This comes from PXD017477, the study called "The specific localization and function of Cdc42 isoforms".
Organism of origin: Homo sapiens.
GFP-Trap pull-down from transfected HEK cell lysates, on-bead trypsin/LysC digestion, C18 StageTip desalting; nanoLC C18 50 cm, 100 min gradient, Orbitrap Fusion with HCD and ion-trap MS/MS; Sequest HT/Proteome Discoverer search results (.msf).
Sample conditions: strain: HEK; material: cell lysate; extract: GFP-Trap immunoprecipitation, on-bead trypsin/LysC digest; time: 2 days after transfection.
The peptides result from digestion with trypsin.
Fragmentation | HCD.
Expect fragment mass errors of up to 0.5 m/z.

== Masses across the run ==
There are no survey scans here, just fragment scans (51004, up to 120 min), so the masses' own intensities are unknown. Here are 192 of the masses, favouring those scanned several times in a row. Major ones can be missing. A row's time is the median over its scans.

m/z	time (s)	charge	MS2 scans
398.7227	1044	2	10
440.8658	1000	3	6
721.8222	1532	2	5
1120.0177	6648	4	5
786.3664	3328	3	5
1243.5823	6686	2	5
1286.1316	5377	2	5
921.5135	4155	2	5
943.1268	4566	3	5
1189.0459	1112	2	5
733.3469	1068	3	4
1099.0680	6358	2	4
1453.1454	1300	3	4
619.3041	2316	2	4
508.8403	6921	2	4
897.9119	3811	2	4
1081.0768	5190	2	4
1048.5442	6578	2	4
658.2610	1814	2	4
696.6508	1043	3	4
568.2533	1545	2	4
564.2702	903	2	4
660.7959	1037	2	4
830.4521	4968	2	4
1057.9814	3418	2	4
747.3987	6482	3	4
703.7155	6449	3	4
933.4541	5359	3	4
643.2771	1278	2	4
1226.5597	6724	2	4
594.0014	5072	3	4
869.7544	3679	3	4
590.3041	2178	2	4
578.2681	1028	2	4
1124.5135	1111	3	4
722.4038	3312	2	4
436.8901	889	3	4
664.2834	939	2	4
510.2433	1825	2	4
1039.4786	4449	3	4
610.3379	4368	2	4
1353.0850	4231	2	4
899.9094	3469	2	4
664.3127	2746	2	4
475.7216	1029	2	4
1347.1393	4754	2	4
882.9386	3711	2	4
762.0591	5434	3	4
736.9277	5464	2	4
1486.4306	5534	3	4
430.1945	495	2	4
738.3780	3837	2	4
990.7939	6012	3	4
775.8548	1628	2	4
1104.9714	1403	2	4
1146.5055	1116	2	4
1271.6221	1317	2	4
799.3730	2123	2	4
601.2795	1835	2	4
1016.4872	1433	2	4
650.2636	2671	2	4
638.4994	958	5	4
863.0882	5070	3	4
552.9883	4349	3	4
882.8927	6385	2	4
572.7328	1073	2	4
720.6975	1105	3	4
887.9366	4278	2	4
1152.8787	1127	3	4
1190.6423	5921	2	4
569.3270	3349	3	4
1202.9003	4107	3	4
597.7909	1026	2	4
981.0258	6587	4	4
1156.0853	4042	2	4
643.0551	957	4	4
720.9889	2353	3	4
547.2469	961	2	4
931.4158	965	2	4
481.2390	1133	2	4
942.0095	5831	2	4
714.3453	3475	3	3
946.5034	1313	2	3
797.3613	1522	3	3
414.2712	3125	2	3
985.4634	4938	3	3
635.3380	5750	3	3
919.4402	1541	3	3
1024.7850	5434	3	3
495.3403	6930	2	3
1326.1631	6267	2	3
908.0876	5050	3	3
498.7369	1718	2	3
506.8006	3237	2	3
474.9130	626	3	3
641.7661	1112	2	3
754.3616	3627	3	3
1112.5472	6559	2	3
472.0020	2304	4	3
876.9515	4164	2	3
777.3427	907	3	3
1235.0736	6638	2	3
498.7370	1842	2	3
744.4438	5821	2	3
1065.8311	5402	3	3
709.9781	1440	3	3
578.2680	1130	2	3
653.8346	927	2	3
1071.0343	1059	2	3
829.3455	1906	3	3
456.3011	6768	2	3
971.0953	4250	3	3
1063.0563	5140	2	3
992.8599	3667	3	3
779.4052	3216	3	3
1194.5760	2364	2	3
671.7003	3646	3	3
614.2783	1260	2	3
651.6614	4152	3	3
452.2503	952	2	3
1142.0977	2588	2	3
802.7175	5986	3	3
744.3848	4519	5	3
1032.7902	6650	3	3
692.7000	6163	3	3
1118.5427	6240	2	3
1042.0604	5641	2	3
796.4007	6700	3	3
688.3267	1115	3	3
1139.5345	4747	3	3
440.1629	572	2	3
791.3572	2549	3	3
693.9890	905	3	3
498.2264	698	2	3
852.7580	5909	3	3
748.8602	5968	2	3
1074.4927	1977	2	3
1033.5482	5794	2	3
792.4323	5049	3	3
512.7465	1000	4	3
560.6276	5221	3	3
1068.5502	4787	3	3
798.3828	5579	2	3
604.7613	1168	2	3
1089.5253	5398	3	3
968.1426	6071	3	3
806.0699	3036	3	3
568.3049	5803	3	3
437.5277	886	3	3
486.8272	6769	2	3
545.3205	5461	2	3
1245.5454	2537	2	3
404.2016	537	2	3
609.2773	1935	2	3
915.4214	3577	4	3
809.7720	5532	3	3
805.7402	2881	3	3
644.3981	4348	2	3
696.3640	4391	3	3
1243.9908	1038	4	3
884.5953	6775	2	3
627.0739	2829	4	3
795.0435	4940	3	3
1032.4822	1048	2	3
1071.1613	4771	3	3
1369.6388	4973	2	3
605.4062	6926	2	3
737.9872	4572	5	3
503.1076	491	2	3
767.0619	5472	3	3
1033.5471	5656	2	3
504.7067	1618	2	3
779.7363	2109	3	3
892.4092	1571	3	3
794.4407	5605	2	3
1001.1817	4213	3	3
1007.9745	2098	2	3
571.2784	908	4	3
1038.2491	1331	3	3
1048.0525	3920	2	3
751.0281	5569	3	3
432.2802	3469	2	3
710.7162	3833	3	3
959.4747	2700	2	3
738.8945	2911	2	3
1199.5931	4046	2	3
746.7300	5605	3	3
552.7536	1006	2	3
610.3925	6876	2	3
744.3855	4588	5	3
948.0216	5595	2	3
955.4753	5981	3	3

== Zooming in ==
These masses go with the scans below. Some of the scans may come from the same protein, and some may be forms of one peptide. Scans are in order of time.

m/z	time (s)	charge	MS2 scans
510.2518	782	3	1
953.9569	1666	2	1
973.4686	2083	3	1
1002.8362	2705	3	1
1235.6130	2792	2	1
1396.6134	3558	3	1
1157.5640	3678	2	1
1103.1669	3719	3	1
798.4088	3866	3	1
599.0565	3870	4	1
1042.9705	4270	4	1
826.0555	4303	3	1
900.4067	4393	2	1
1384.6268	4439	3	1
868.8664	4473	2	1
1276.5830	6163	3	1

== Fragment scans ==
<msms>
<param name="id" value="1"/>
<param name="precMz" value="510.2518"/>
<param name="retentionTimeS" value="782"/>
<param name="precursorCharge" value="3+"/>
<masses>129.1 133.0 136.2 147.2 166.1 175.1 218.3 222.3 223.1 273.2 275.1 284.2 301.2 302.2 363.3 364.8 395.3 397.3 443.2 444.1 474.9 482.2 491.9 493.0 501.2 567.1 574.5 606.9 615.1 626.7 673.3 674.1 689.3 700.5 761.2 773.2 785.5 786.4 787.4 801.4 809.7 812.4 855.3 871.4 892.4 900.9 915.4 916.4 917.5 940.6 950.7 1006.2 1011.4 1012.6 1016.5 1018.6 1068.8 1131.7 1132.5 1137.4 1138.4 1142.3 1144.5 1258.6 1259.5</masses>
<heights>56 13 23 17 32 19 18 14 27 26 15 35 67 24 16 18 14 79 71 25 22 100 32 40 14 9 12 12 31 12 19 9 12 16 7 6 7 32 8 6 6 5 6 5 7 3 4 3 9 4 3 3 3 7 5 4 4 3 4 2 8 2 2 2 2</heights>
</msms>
Plausible peptides:
1) YHPDTNKDDPKAK (0.99)
Identified fragments:
- 129.1: y1-H2O
- 136.2: Y immonium
- 147.2: y1
- 218.3: y2
- 222.3: y4^2
- 273.2: a2
- 301.2: b2
- 364.8: b6^2
- 395.3: b10^3
- 443.2: y4
- 444.1: y4 13C
- 615.1: y11^2
- 673.3: y6
- 674.1: y6 13C
- 801.4: y7
- 915.4: y8
- 1016.5: y9
- 1131.7: y10

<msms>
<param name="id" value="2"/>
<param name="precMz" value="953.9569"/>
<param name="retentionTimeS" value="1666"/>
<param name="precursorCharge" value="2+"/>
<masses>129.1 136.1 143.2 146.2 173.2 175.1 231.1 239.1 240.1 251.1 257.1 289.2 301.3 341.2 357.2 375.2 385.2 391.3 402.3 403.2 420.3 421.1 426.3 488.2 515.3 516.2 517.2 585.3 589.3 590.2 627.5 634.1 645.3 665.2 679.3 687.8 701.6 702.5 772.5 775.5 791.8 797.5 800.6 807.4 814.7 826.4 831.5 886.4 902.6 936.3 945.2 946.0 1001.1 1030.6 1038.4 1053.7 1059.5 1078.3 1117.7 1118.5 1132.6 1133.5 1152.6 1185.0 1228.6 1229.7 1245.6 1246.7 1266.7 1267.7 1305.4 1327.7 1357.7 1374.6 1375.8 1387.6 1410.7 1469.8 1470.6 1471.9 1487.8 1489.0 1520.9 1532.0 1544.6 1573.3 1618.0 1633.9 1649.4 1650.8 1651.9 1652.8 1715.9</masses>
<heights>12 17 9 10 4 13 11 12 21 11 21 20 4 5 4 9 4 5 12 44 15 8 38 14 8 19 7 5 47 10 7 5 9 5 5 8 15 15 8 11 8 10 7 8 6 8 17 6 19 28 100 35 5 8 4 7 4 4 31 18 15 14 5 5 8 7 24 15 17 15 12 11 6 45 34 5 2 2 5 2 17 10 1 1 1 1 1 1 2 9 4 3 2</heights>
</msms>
Plausible peptides:
1) QQYIEQSQAEIYHNR (0.99)
Identified fragments:
- 136.1: Y immonium
- 175.1: y1
- 239.1: b2-H2O
- 240.1: b2-NH3
- 257.1: b2
- 289.2: y2
- 402.3: b3-H2O
- 403.2: b3-NH3
- 420.3: b3
- 426.3: y3
- 515.3: b4-H2O
- 516.2: b4-NH3
- 517.2: b4-NH3 13C
- 589.3: y4
- 590.2: y4 13C
- 645.3: b5-NH3
- 687.8: y11^2
- 702.5: y5
- 772.5: b6-H2O
- 831.5: y6
- 902.6: y7
- 945.2: precursor-H2O^2
- 1030.6: y8
- 1059.5: b9-NH3
- 1117.7: y9
- 1118.5: y9 13C
- 1228.6: y10-NH3
- 1229.7: y10-NH3 13C
- 1245.6: y10
- 1246.7: y10 13C
- 1357.7: y11-NH3
- 1374.6: y11
- 1375.8: y11 13C
- 1469.8: y12-H2O
- 1487.8: y12
- 1489.0: y12 13C
- 1633.9: y13-NH3
- 1650.8: y13
- 1651.9: y13 13C
- 1715.9: b14-NH3

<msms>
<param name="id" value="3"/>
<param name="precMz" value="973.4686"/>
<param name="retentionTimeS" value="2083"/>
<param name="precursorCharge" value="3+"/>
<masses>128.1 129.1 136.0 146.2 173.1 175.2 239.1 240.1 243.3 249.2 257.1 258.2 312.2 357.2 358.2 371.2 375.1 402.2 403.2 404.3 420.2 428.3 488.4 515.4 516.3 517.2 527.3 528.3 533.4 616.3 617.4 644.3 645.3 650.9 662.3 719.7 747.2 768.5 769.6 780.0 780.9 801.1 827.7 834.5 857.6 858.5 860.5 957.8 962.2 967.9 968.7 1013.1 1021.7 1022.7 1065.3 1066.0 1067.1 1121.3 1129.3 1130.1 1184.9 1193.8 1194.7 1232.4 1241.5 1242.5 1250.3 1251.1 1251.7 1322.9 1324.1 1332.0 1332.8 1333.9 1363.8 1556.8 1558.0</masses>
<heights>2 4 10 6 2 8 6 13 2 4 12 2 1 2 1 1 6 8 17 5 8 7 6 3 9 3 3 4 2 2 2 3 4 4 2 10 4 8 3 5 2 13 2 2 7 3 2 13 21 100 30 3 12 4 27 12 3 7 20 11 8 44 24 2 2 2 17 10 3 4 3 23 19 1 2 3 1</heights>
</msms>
Against scan 2, this peptide measures about 1011.48 Da heavier. Recurring here: that scan's b2, b3 and y1. Moved by the same mass, divided by the ion's charge: that scan's y11^2 to 1193.8 (y20^2 here).
Plausible peptides:
1) QQYIEQSQAEIYHNRFDAVQSAHR (0.99)
Identified fragments:
- 136.0: Y immonium
- 175.2: y1
- 239.1: b2-H2O
- 240.1: b2-NH3
- 257.1: b2
- 402.2: b3-H2O
- 403.2: b3-NH3
- 404.3: b3-NH3 13C
- 420.2: b3
- 515.4: b4-H2O
- 644.3: b5-H2O
- 645.3: b5-NH3
- 650.9: y11^2
- 662.3: b5
- 719.7: y12^2
- 768.5: y7
- 769.6: y7 13C
- 801.1: y13^2 or b13-H2O^2
- 857.6: y14^2
- 860.5: b7-NH3
- 957.8: y16^2
- 967.9: precursor-H2O^3
- 1021.7: y17^2
- 1065.3: y18^2
- 1129.3: y19^2
- 1193.8: y20^2
- 1250.3: y21^2
- 1332.0: y22^2

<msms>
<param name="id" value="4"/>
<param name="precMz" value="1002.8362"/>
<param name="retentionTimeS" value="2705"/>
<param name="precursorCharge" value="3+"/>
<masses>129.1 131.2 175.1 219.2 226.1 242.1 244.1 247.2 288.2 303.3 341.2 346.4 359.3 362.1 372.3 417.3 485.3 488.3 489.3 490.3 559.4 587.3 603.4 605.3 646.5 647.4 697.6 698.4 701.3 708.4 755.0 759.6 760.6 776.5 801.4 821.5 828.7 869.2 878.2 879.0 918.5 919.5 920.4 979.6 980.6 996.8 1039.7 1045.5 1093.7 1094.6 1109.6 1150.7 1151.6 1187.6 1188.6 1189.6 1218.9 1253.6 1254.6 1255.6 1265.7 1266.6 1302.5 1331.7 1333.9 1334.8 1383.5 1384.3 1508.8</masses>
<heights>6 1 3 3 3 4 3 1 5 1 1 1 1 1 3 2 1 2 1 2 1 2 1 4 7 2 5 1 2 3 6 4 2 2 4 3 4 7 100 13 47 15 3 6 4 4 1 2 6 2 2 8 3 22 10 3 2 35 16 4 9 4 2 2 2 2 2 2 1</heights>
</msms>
Plausible peptides:
1) LQVTEHLPEKIESSLQEDEPENDAKK (0.99)
Identified fragments:
- 129.1: y1-H2O
- 242.1: b2
- 288.2: y5^2
- 708.4: b6
- 801.4: y7
- 821.5: b7
- 918.5: b8
- 919.5: b8 13C
- 1093.7: y19^2
- 1218.9: y21^2
- 1333.9: y23^2

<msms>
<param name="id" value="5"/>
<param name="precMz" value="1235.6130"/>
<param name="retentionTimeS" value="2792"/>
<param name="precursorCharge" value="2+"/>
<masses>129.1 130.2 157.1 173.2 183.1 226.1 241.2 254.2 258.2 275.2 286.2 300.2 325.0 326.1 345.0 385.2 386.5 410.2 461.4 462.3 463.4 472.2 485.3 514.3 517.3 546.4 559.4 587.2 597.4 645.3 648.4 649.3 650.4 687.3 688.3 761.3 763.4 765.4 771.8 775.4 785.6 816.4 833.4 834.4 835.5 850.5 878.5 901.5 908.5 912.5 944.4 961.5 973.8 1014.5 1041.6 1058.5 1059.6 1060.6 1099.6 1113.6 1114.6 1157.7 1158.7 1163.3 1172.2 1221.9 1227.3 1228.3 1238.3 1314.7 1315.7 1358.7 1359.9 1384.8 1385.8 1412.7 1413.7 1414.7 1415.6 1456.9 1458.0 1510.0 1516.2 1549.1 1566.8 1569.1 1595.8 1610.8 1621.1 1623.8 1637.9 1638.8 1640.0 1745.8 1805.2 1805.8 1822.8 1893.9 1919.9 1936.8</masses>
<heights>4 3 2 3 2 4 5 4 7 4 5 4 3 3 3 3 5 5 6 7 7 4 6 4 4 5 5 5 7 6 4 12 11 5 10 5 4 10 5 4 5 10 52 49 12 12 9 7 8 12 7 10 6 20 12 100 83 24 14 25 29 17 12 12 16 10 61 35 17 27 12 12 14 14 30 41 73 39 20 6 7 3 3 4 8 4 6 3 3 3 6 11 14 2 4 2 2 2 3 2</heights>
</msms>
Plausible peptides:
1) RENFCNIHVSLVPQPSSTGEQK (0.90)
Identified fragments:
- 275.2: y2
- 286.2: b2
- 461.4: y4
- 649.3: y6
- 816.4: y8-NH3
- 833.4: y8
- 944.4: y9-NH3
- 961.5: y9
- 1014.5: b8
- 1041.6: y10-NH3
- 1058.5: y10
- 1059.6: y10 13C
- 1113.6: b9
- 1157.7: y11 or y21^2
- 1384.8: a12
- 1412.7: b12
- 1456.9: y14
- 1637.9: b14

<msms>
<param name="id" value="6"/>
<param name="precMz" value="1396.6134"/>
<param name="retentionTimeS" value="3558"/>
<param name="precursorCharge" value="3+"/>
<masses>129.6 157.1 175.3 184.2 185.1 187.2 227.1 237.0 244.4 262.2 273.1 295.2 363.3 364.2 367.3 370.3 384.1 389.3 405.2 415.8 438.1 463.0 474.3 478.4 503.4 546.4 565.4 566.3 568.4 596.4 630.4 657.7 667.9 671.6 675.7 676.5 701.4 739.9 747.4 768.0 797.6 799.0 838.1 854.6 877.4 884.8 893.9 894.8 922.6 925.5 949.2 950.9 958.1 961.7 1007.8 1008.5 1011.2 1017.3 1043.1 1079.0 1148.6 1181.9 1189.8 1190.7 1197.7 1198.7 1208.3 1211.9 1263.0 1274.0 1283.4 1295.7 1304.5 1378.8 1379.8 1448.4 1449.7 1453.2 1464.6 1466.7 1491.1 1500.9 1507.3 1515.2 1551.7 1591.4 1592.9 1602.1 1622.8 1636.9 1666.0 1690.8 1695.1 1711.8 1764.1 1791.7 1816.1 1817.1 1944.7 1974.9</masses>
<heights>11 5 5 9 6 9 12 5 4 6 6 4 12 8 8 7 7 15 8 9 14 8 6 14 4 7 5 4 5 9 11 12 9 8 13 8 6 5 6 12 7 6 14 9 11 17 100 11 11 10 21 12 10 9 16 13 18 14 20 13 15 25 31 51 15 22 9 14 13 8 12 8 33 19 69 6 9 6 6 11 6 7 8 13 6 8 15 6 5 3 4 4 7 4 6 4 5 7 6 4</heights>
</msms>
Plausible peptides:
1) LWEQSGHWEHYQEDMFAVQ(deam)PPGSDRPPSSQSDDSTR (0.45)
2) LWEQSGHWEHYQEDMFAVQPPGSDRPPSSQ(deam)SDDSTR (0.25)
3) LWEQSGHWEHYQEDMFAVQPPGSDRPPSSQSDDSTR selected as M+1 (0.05)
4) other (0.25)
Identified fragments (top candidate):
- 157.1: y1-H2O
- 175.3: y1
- 363.3: y3
- 478.4: y4
- 701.4: b6
- 768.0: y14^2
- 877.4: y8-H2O
- 893.9: y17^2
- 958.1: y18^2
- 1007.8: y19^2
- 1043.1: y20^2
- 1181.9: y22^2
- 1304.5: y24^2
- 1449.7: y26^2
- 1690.8: b29^2

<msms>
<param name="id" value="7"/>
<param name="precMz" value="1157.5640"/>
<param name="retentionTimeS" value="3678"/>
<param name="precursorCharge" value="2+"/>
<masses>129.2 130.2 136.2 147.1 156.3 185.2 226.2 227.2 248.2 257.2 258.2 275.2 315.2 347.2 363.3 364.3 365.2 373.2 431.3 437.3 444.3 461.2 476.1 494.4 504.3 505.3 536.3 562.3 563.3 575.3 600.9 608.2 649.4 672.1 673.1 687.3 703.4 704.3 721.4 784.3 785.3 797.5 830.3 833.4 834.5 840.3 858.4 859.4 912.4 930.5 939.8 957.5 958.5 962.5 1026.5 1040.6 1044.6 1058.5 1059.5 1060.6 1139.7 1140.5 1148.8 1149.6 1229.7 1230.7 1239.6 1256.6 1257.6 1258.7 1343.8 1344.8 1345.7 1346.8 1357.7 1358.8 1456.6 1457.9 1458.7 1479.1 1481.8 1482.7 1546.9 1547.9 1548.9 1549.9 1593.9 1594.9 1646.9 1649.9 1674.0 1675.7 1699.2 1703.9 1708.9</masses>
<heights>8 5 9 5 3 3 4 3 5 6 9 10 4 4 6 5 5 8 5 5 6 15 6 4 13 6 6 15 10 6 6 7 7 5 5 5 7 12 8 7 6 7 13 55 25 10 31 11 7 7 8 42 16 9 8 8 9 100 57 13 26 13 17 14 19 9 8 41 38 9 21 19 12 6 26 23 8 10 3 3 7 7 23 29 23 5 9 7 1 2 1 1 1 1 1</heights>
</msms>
Relative to scan 5, the neutral mass is about 156.10 Da lighter. The peaks in common include that scan's y2, y4, y6, y8 and y10. Moved by the same mass: scan 5's b8 to 858.4 (b7 here), b9 to 957.5 (b8 here), b12 to 1256.6 (b11 here), b14 to 1481.8 (b13 here).
Plausible peptides:
1) ENFCNIHVSLVPQPSSTGEQK (0.90)
Identified fragments:
- 147.1: y1
- 226.2: b2-H2O
- 257.2: y2-H2O
- 258.2: y2-NH3
- 275.2: y2
- 363.3: a3
- 373.2: b3-H2O
- 444.3: y4-NH3
- 461.2: y4
- 476.1: b4-H2O
- 562.3: y5
- 608.2: b5
- 649.4: y6
- 703.4: b6-H2O
- 704.3: b6-NH3
- 721.4: b6
- 797.5: y15^2
- 833.4: y8
- 834.5: y8 13C
- 840.3: b7-H2O
- 858.4: b7
- 859.4: b7 13C
- 957.5: b8
- 958.5: b8 13C
- 962.5: y18^2
- 1026.5: b9-H2O
- 1040.6: y10-H2O
- 1044.6: b9
- 1058.5: y10
- 1059.5: y10 13C
- 1139.7: y11-H2O or b10-H2O
- 1148.8: precursor-H2O^2
- 1239.6: b11-NH3
- 1256.6: b11
- 1257.6: b11 13C
- 1357.7: y13
- 1358.8: y13 13C
- 1481.8: b13
- 1482.7: b13 13C
- 1593.9: y15
- 1594.9: y15 13C

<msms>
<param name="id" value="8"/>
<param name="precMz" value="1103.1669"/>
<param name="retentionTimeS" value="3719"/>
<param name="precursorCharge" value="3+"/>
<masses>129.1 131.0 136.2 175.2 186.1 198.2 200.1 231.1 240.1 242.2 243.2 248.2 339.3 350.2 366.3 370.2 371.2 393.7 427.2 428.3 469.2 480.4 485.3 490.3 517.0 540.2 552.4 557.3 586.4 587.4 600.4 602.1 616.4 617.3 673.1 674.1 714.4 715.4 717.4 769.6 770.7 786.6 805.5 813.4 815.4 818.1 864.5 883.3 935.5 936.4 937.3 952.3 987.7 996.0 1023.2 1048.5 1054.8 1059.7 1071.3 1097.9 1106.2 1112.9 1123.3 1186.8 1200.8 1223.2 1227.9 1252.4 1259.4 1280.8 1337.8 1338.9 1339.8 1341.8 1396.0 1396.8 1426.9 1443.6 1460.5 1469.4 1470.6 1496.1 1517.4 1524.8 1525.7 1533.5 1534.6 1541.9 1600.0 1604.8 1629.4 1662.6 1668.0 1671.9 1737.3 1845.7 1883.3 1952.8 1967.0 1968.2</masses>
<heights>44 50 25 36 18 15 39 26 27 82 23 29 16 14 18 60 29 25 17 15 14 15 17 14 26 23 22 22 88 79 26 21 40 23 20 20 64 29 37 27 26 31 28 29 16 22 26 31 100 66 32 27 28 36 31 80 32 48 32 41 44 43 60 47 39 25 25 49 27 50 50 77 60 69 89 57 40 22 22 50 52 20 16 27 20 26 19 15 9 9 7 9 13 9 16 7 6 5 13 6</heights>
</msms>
Plausible peptides:
1) IQQFDDGGSDEEDIWEEKHIAFTPESQR selected as M+1 (0.98)
Identified fragments:
- 175.2: y1
- 242.2: b2
- 370.2: b3
- 616.4: y5
- 717.4: y6
- 786.6: y13^2
- 815.4: b21^3
- 864.5: y7
- 935.5: y8
- 936.4: y8 13C
- 1048.5: y9
- 1186.8: b20^2
- 1252.4: y21^2
- 1280.8: y22^2
- 1396.0: y24^2
- 1469.4: y25^2
- 1533.5: y26^2

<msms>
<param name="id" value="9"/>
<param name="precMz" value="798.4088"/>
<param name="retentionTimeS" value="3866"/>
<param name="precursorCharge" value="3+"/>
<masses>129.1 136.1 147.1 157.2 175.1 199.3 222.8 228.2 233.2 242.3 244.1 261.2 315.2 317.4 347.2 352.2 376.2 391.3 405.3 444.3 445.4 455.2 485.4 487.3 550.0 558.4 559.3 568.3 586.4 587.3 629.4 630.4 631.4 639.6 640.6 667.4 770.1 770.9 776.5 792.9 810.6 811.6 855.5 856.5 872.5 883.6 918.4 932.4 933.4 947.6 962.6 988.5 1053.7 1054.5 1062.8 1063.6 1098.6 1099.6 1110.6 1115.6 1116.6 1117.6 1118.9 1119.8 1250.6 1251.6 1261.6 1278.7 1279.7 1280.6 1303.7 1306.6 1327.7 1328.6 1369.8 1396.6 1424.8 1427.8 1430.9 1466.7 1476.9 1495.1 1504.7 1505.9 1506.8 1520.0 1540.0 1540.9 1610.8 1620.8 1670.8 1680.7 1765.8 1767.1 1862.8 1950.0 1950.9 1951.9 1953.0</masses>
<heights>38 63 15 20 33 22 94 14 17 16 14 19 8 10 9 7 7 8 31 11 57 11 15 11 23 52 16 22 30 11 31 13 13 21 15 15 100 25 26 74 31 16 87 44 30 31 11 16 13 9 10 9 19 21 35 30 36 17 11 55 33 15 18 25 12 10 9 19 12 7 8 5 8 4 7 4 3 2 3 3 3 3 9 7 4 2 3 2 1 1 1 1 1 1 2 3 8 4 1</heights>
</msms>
Plausible peptides:
1) RLPYVPEPYYPESGWDRLR (0.99)
Identified fragments:
- 129.1: a1
- 136.1: Y immonium
- 157.2: y1-H2O
- 175.1: y1
- 222.8: y3^2
- 242.3: a2
- 315.2: b5^2
- 444.3: y3
- 445.4: y7^2
- 558.4: y9^2 or b9^2
- 559.3: y4
- 629.4: b5
- 630.4: b5 13C
- 639.6: y10^2 or b10^2
- 770.1: y12^2
- 855.5: b7
- 856.5: b7 13C
- 872.5: y7-NH3
- 918.4: b15^2
- 932.4: y15^2
- 1053.7: b17^2 or y17-H2O^2
- 1062.8: y17^2
- 1098.6: y9-NH3 or b9-NH3
- 1115.6: y9 or b9
- 1118.9: y18^2
- 1261.6: y10-NH3 or b10-NH3
- 1278.7: y10 or b10
- 1424.8: y11-NH3
- 1504.7: b12
- 1950.0: b16

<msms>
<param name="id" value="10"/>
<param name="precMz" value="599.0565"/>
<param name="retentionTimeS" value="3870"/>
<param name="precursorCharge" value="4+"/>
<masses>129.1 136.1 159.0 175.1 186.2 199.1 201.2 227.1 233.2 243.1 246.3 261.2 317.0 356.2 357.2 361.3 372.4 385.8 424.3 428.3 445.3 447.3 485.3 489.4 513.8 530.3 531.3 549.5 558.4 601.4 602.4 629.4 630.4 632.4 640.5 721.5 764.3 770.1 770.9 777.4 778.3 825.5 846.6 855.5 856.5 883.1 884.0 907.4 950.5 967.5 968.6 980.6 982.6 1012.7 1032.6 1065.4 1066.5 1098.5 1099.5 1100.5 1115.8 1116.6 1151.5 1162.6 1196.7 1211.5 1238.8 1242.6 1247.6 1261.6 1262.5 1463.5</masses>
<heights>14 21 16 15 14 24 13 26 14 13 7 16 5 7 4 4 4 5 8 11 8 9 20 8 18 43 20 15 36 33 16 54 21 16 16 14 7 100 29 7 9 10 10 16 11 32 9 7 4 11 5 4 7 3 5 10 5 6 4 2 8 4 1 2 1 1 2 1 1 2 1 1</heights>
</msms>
Same neutral mass as scan 9, in a different charge state and at about the same time. Recurring here: that scan's b5, b7, y1, y7^2 and y12^2.
Plausible peptides:
1) RLPYVPEPYYPESGWDRLR (0.99)
Identified fragments:
- 129.1: a1
- 136.1: Y immonium
- 159.0: W immonium
- 175.1: y1
- 428.3: b7^2
- 445.3: y7^2
- 513.8: y12^3
- 530.3: b4
- 531.3: b4 13C
- 549.5: b9-H2O^2 or y9-H2O^2
- 558.4: y9^2 or b9^2
- 601.4: a5
- 629.4: b5
- 630.4: b5 13C
- 721.5: y11^2
- 770.1: y12^2
- 855.5: b7
- 856.5: b7 13C
- 883.1: y14^2
- 1115.8: b9 or y9

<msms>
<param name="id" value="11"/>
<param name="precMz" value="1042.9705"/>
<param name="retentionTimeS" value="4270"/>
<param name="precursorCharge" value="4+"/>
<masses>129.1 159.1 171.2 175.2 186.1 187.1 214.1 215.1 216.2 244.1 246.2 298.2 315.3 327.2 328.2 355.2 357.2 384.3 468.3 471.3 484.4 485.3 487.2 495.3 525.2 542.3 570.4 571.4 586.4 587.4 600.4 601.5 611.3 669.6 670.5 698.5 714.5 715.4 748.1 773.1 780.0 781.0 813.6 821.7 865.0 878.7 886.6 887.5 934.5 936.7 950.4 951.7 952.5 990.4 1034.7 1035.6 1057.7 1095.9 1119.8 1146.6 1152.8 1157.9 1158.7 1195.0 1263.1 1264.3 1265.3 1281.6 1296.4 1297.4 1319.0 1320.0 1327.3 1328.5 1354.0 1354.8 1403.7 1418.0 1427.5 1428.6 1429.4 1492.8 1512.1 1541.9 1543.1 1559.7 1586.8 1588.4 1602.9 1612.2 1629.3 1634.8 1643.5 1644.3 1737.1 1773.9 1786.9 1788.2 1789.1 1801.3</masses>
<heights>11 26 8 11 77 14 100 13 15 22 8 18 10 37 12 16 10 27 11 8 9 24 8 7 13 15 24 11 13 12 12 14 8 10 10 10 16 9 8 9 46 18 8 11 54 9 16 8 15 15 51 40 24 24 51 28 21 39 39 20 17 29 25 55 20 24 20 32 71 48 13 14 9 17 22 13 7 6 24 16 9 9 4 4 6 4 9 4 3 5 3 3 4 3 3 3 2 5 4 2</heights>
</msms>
Plausible peptides:
1) NVLGWQDANSTEFDPTTSHPVVVDMPEHN(deam)PGQM(ox)GGTMR (0.45)
2) NVLGWQDANSTEFDPTTSHPVVVDMPEHNPGQ(deam)M(ox)GGTMR (0.25)
3) NVLGWQDANSTEFDPTTSHPVVVDMPEHNPGQM(ox)GGTMR selected as M+1 (0.15)
4) other (0.15)
Identified fragments (top candidate):
- 159.1: W immonium
- 175.2: y1
- 186.1: a2
- 214.1: b2
- 327.2: b3
- 384.3: b4
- 542.3: a5
- 570.4: b5
- 571.4: b5 13C
- 698.5: b6
- 813.6: b7
- 865.0: y24^3
- 950.4: y9
- 1034.7: y19^2
- 1095.9: y30^3
- 1119.8: y31^3
- 1157.9: y32^3
- 1281.6: y35^3
- 1296.4: y24^2
- 1354.0: y25^2
- 1427.5: y26^2
- 1643.5: y30^2
- 1773.9: y16

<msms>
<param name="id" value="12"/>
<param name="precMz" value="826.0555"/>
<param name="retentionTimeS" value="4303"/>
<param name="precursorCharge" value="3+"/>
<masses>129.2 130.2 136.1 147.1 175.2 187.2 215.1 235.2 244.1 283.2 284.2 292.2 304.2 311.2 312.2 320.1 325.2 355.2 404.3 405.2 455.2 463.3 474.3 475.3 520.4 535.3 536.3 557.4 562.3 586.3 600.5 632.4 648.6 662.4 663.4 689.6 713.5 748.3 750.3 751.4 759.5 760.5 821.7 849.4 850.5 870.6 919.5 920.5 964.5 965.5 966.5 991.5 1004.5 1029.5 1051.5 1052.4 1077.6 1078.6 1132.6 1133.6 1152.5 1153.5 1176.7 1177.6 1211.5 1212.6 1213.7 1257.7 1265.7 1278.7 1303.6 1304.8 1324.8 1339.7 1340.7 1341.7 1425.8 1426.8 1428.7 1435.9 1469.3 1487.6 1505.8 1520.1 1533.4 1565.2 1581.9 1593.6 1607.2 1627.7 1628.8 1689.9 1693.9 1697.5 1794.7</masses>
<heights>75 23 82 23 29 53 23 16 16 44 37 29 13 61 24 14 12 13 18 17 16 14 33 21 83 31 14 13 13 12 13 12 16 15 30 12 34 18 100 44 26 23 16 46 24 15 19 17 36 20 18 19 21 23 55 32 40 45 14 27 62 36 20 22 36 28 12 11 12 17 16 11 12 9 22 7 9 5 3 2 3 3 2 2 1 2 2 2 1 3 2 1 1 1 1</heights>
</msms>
Plausible peptides:
1) YKYPNISCELLTSDVSQMNDR (0.90)
Identified fragments:
- 136.1: Y immonium
- 175.2: y1
- 292.2: b2
- 404.3: y3
- 455.2: b3
- 535.3: y4
- 536.3: y4 13C
- 663.4: y5
- 713.5: b12^2
- 750.3: y6
- 751.4: y6 13C
- 849.4: y7
- 850.5: y7 13C
- 964.5: y8
- 965.5: y8 13C
- 1051.5: y9
- 1052.4: y9 13C
- 1152.5: y10
- 1153.5: y10 13C
- 1211.5: b10
- 1212.6: b10 13C
- 1265.7: y11
- 1324.8: b11
- 1425.8: b12
- 1426.8: b12 13C
- 1593.6: y14-NH3
- 1627.7: b14
- 1628.8: b14 13C

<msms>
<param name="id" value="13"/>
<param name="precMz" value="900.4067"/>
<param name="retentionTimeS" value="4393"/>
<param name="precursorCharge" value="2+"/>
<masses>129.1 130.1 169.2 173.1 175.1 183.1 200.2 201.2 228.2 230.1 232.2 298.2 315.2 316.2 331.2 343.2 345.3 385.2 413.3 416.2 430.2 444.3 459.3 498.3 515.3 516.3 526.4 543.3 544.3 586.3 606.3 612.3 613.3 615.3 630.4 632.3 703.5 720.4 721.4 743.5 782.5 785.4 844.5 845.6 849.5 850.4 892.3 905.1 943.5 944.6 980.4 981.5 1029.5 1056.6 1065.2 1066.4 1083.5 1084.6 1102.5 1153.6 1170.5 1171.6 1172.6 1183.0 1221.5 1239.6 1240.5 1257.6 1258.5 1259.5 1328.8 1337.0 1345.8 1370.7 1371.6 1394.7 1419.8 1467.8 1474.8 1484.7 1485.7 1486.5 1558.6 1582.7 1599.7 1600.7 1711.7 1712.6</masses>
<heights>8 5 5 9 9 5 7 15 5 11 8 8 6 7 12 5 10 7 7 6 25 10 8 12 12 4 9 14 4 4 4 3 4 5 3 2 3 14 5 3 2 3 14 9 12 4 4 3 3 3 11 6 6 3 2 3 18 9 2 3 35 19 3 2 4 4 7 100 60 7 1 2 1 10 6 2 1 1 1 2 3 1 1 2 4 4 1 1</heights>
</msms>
Plausible peptides:
1) VTDNISSCMENFNLGR (0.90)
Identified fragments:
- 173.1: a2
- 175.1: y1
- 183.1: b2-H2O
- 201.2: b2
- 232.2: y2
- 298.2: b3-H2O
- 316.2: b3
- 345.3: y3
- 413.3: b4-NH3
- 430.2: b4
- 459.3: y4
- 515.3: a5
- 526.4: b5-NH3
- 543.3: b5
- 544.3: b5 13C
- 606.3: y5
- 612.3: b6-H2O
- 613.3: b6-NH3
- 630.4: b6
- 703.5: y6-NH3
- 720.4: y6
- 721.4: y6 13C
- 849.5: y7
- 850.4: y7 13C
- 980.4: y8
- 981.5: y8 13C
- 1066.4: y9-NH3
- 1083.5: y9
- 1084.6: y9 13C
- 1153.6: y10-NH3
- 1170.5: y10
- 1171.6: y10 13C
- 1239.6: y11-H2O
- 1240.5: y11-NH3
- 1257.6: y11
- 1258.5: y11 13C
- 1370.7: y12
- 1371.6: y12 13C
- 1484.7: y13
- 1582.7: y14-NH3
- 1599.7: y14
- 1600.7: y14 13C

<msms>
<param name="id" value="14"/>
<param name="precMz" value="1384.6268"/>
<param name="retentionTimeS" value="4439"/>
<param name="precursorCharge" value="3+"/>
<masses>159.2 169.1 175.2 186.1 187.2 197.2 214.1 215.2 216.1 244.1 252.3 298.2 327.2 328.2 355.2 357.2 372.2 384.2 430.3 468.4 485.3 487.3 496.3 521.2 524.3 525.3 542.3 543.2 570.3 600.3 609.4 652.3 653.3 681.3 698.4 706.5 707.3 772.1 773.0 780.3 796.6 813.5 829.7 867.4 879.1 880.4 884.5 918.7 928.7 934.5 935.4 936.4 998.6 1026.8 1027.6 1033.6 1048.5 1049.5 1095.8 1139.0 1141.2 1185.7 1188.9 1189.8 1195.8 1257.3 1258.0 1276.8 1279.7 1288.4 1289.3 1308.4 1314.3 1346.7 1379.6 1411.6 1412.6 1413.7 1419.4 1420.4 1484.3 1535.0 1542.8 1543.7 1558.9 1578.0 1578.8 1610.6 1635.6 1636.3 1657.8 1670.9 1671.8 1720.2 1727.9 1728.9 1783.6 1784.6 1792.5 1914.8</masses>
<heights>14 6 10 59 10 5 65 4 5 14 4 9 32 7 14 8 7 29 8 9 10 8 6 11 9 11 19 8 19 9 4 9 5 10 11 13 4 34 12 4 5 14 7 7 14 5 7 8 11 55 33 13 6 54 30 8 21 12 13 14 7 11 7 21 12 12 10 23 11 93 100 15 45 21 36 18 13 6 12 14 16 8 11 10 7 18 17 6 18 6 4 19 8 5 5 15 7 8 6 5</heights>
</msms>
Plausible peptides:
1) NVLGWQDANSTEFDPTTSHPVVVDMPEHNPGQMGGTMR (0.99)
Identified fragments:
- 159.2: W immonium
- 175.2: y1
- 186.1: a2
- 197.2: b2-NH3
- 214.1: b2
- 327.2: b3
- 384.2: b4
- 521.2: y5
- 542.3: a5
- 570.3: b5
- 652.3: y6
- 653.3: y6 13C
- 681.3: b6-NH3
- 698.4: b6
- 706.5: y13^2
- 772.1: y14^2
- 780.3: y7
- 813.5: b7
- 829.7: y15^2
- 867.4: b8-NH3
- 879.1: y16^2
- 884.5: b8
- 928.7: y17^2
- 934.5: y9
- 935.4: y9 13C
- 998.6: b9
- 1026.8: y19^2
- 1048.5: y10
- 1049.5: y10 13C
- 1139.0: y21^2
- 1185.7: y11
- 1257.3: y34^3
- 1288.4: y24^2
- 1346.7: y37^3
- 1411.6: y13
- 1412.6: y13 13C
- 1419.4: y26^2 or b26^2
- 1542.8: y14
- 1543.7: y14 13C
- 1578.0: y29^2
- 1727.9: y32^2
- 1914.8: b36-H2O^2

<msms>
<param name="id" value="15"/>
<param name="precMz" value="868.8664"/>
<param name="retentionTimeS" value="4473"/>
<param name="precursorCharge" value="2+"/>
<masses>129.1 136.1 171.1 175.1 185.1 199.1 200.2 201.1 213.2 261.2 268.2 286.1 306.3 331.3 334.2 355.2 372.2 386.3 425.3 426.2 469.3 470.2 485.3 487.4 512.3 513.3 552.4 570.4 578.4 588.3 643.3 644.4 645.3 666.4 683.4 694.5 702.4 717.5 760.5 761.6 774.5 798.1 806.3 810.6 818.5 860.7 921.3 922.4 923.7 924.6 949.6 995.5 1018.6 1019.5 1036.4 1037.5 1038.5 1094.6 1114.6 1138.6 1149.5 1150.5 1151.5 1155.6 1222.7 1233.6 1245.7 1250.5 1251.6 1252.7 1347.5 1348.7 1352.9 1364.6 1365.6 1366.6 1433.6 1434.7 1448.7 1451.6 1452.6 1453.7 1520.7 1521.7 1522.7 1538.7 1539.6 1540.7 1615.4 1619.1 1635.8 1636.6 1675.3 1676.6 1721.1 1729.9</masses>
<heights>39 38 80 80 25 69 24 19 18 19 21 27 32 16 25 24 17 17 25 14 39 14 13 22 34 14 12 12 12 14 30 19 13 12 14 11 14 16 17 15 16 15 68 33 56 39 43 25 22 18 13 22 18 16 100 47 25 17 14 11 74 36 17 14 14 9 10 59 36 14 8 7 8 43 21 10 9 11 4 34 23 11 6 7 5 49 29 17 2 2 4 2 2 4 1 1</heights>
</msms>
Plausible peptides:
1) TPSSNTLDDYMSCFR (0.90)
Identified fragments:
- 136.1: Y immonium
- 171.1: a2
- 175.1: y1
- 199.1: b2
- 268.2: b3-H2O
- 286.1: b3
- 355.2: b4-H2O
- 425.3: y3
- 469.3: b5-H2O
- 487.4: b5
- 512.3: y4
- 513.3: y4 13C
- 570.4: b6-H2O
- 588.3: b6
- 643.3: y5
- 717.5: y12-H2O^2
- 806.3: y6
- 818.5: y14^2
- 860.7: precursor-NH3^2
- 921.3: y7
- 922.4: y7 13C
- 1036.4: y8
- 1037.5: y8 13C
- 1094.6: b10
- 1149.5: y9
- 1150.5: y9 13C
- 1250.5: y10
- 1251.6: y10 13C
- 1347.5: y11-NH3
- 1348.7: y11-NH3 13C
- 1364.6: y11
- 1365.6: y11 13C
- 1433.6: y12-H2O
- 1451.6: y12
- 1452.6: y12 13C
- 1520.7: y13-H2O
- 1521.7: y13-NH3
- 1522.7: y13-NH3 13C
- 1538.7: y13
- 1539.6: y13 13C
- 1635.8: y14
- 1636.6: y14 13C

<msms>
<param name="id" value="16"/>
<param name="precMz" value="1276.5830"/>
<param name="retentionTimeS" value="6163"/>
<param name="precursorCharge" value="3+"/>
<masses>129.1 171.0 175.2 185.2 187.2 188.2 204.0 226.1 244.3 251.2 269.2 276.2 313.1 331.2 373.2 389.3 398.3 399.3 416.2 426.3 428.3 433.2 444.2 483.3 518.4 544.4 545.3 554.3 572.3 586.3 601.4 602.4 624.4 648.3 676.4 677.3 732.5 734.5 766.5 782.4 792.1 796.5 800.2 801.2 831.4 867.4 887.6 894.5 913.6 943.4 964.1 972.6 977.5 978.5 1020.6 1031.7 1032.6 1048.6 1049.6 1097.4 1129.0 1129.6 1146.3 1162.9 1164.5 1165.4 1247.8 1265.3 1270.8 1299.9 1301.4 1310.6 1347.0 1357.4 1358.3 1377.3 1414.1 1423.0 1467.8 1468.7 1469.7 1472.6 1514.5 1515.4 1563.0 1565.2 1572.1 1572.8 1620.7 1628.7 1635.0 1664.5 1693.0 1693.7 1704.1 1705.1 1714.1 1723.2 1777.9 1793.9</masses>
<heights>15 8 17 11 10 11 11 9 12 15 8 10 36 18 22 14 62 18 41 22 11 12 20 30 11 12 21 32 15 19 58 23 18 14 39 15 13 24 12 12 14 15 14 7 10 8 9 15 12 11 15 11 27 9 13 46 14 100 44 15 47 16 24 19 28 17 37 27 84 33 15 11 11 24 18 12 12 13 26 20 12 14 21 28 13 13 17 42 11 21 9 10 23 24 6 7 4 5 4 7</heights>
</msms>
Plausible peptides:
1) EGSGIGAIDSNLDWSHN(deam)FTNMLGYTDHQFTELTR (0.35)
2) EGSGIGAIDSN(deam)LDWSHNFTNMLGYTDHQFTELTR (0.30)
3) EGSGIGAIDSNLDWSHNFTN(deam)MLGYTDHQFTELTR (0.10)
4) other (0.25)
These differ only in where the modification sits.
Identified fragments (top candidate):
- 175.2: y1
- 187.2: b2
- 276.2: y2
- 313.1: b4-H2O
- 331.2: b4
- 389.3: y3
- 426.3: b5-H2O
- 444.2: b5
- 483.3: b6-H2O
- 518.4: y4
- 554.3: b7-H2O
- 572.3: b7
- 601.4: y5-H2O
- 602.4: y5-H2O 13C
- 624.4: y10^2
- 734.5: y12^2
- 766.5: y6
- 782.4: b9-H2O
- 867.4: y21^3
- 887.6: b10
- 894.5: y7
- 913.6: y15^2
- 964.1: y16^2
- 1031.7: y8
- 1032.6: y8 13C
- 1048.6: y26^3
- 1129.0: y29^3
- 1129.6: y9-NH3
- 1247.8: y10
- 1270.8: precursor-H2O^3
- 1299.9: y21^2
- 1467.8: y12 or b27^2
- 1628.7: y27^2
- 1664.5: y28^2
- 1693.0: y29^2
- 1777.9: y31^2

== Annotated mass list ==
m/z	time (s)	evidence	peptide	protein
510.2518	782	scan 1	YHPDTNKDDPKAK	DNAJA3
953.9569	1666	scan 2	QQYIEQSQAEIYHNR	TIMMDC1
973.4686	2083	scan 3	QQYIEQSQAEIYHNRFDAVQSAHR	TIMMDC1
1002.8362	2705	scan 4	LQVTEHLPEKIESSLQEDEPENDAKK	TIMMDC1
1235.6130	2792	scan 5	RENFCNIHVSLVPQPSSTGEQK	CTPS1
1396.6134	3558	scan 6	LWEQSGHWEHYQEDMFAVQ(deam)PPGSDRPPSSQSDDSTR (only a guess)	TARS2, if the peptide is right
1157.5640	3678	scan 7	ENFCNIHVSLVPQPSSTGEQK	CTPS1
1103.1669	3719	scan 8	IQQFDDGGSDEEDIWEEKHIAFTPESQR selected as M+1	PPP6R3
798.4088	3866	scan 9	RLPYVPEPYYPESGWDRLR	TIMMDC1
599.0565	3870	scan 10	RLPYVPEPYYPESGWDRLR	TIMMDC1
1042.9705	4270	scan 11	NVLGWQDANSTEFDPTTSHPVVVDMPEHN(deam)PGQM(ox)GGTMR (modification uncertain)	CTPS1
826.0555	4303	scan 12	YKYPNISCELLTSDVSQMNDR	PPP6R3
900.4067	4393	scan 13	VTDNISSCMENFNLGR	THADA
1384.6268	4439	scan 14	NVLGWQDANSTEFDPTTSHPVVVDMPEHNPGQMGGTMR	CTPS1
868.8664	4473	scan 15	TPSSNTLDDYMSCFR	TTK
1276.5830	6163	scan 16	EGSGIGAIDSNLDWSHN(deam)FTNMLGYTDHQFTELTR (only a guess)	CS, if the peptide is right

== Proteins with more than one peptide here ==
- Scans 2, 3, 4, 9 and 10: 4 peptides of Complex I assembly factor TIMMDC1, mitochondrial (TIMMDC1, Q9NPL8). These scans cover residues 41-59, 102-125 and 240-265 of its 285 residues.
- Scans 5, 7, 11 and 14: 3 peptides of CTP synthase 1 (CTPS1, P17812). These scans cover residues 172-193 and 412-449 of its 591 residues.
- Scans 8 and 12: 2 peptides of Serine/threonine-protein phosphatase 6 regulatory subunit 3 (PPP6R3, Q5H9R7). These scans cover residues 75-95 and 609-636 of its 873 residues.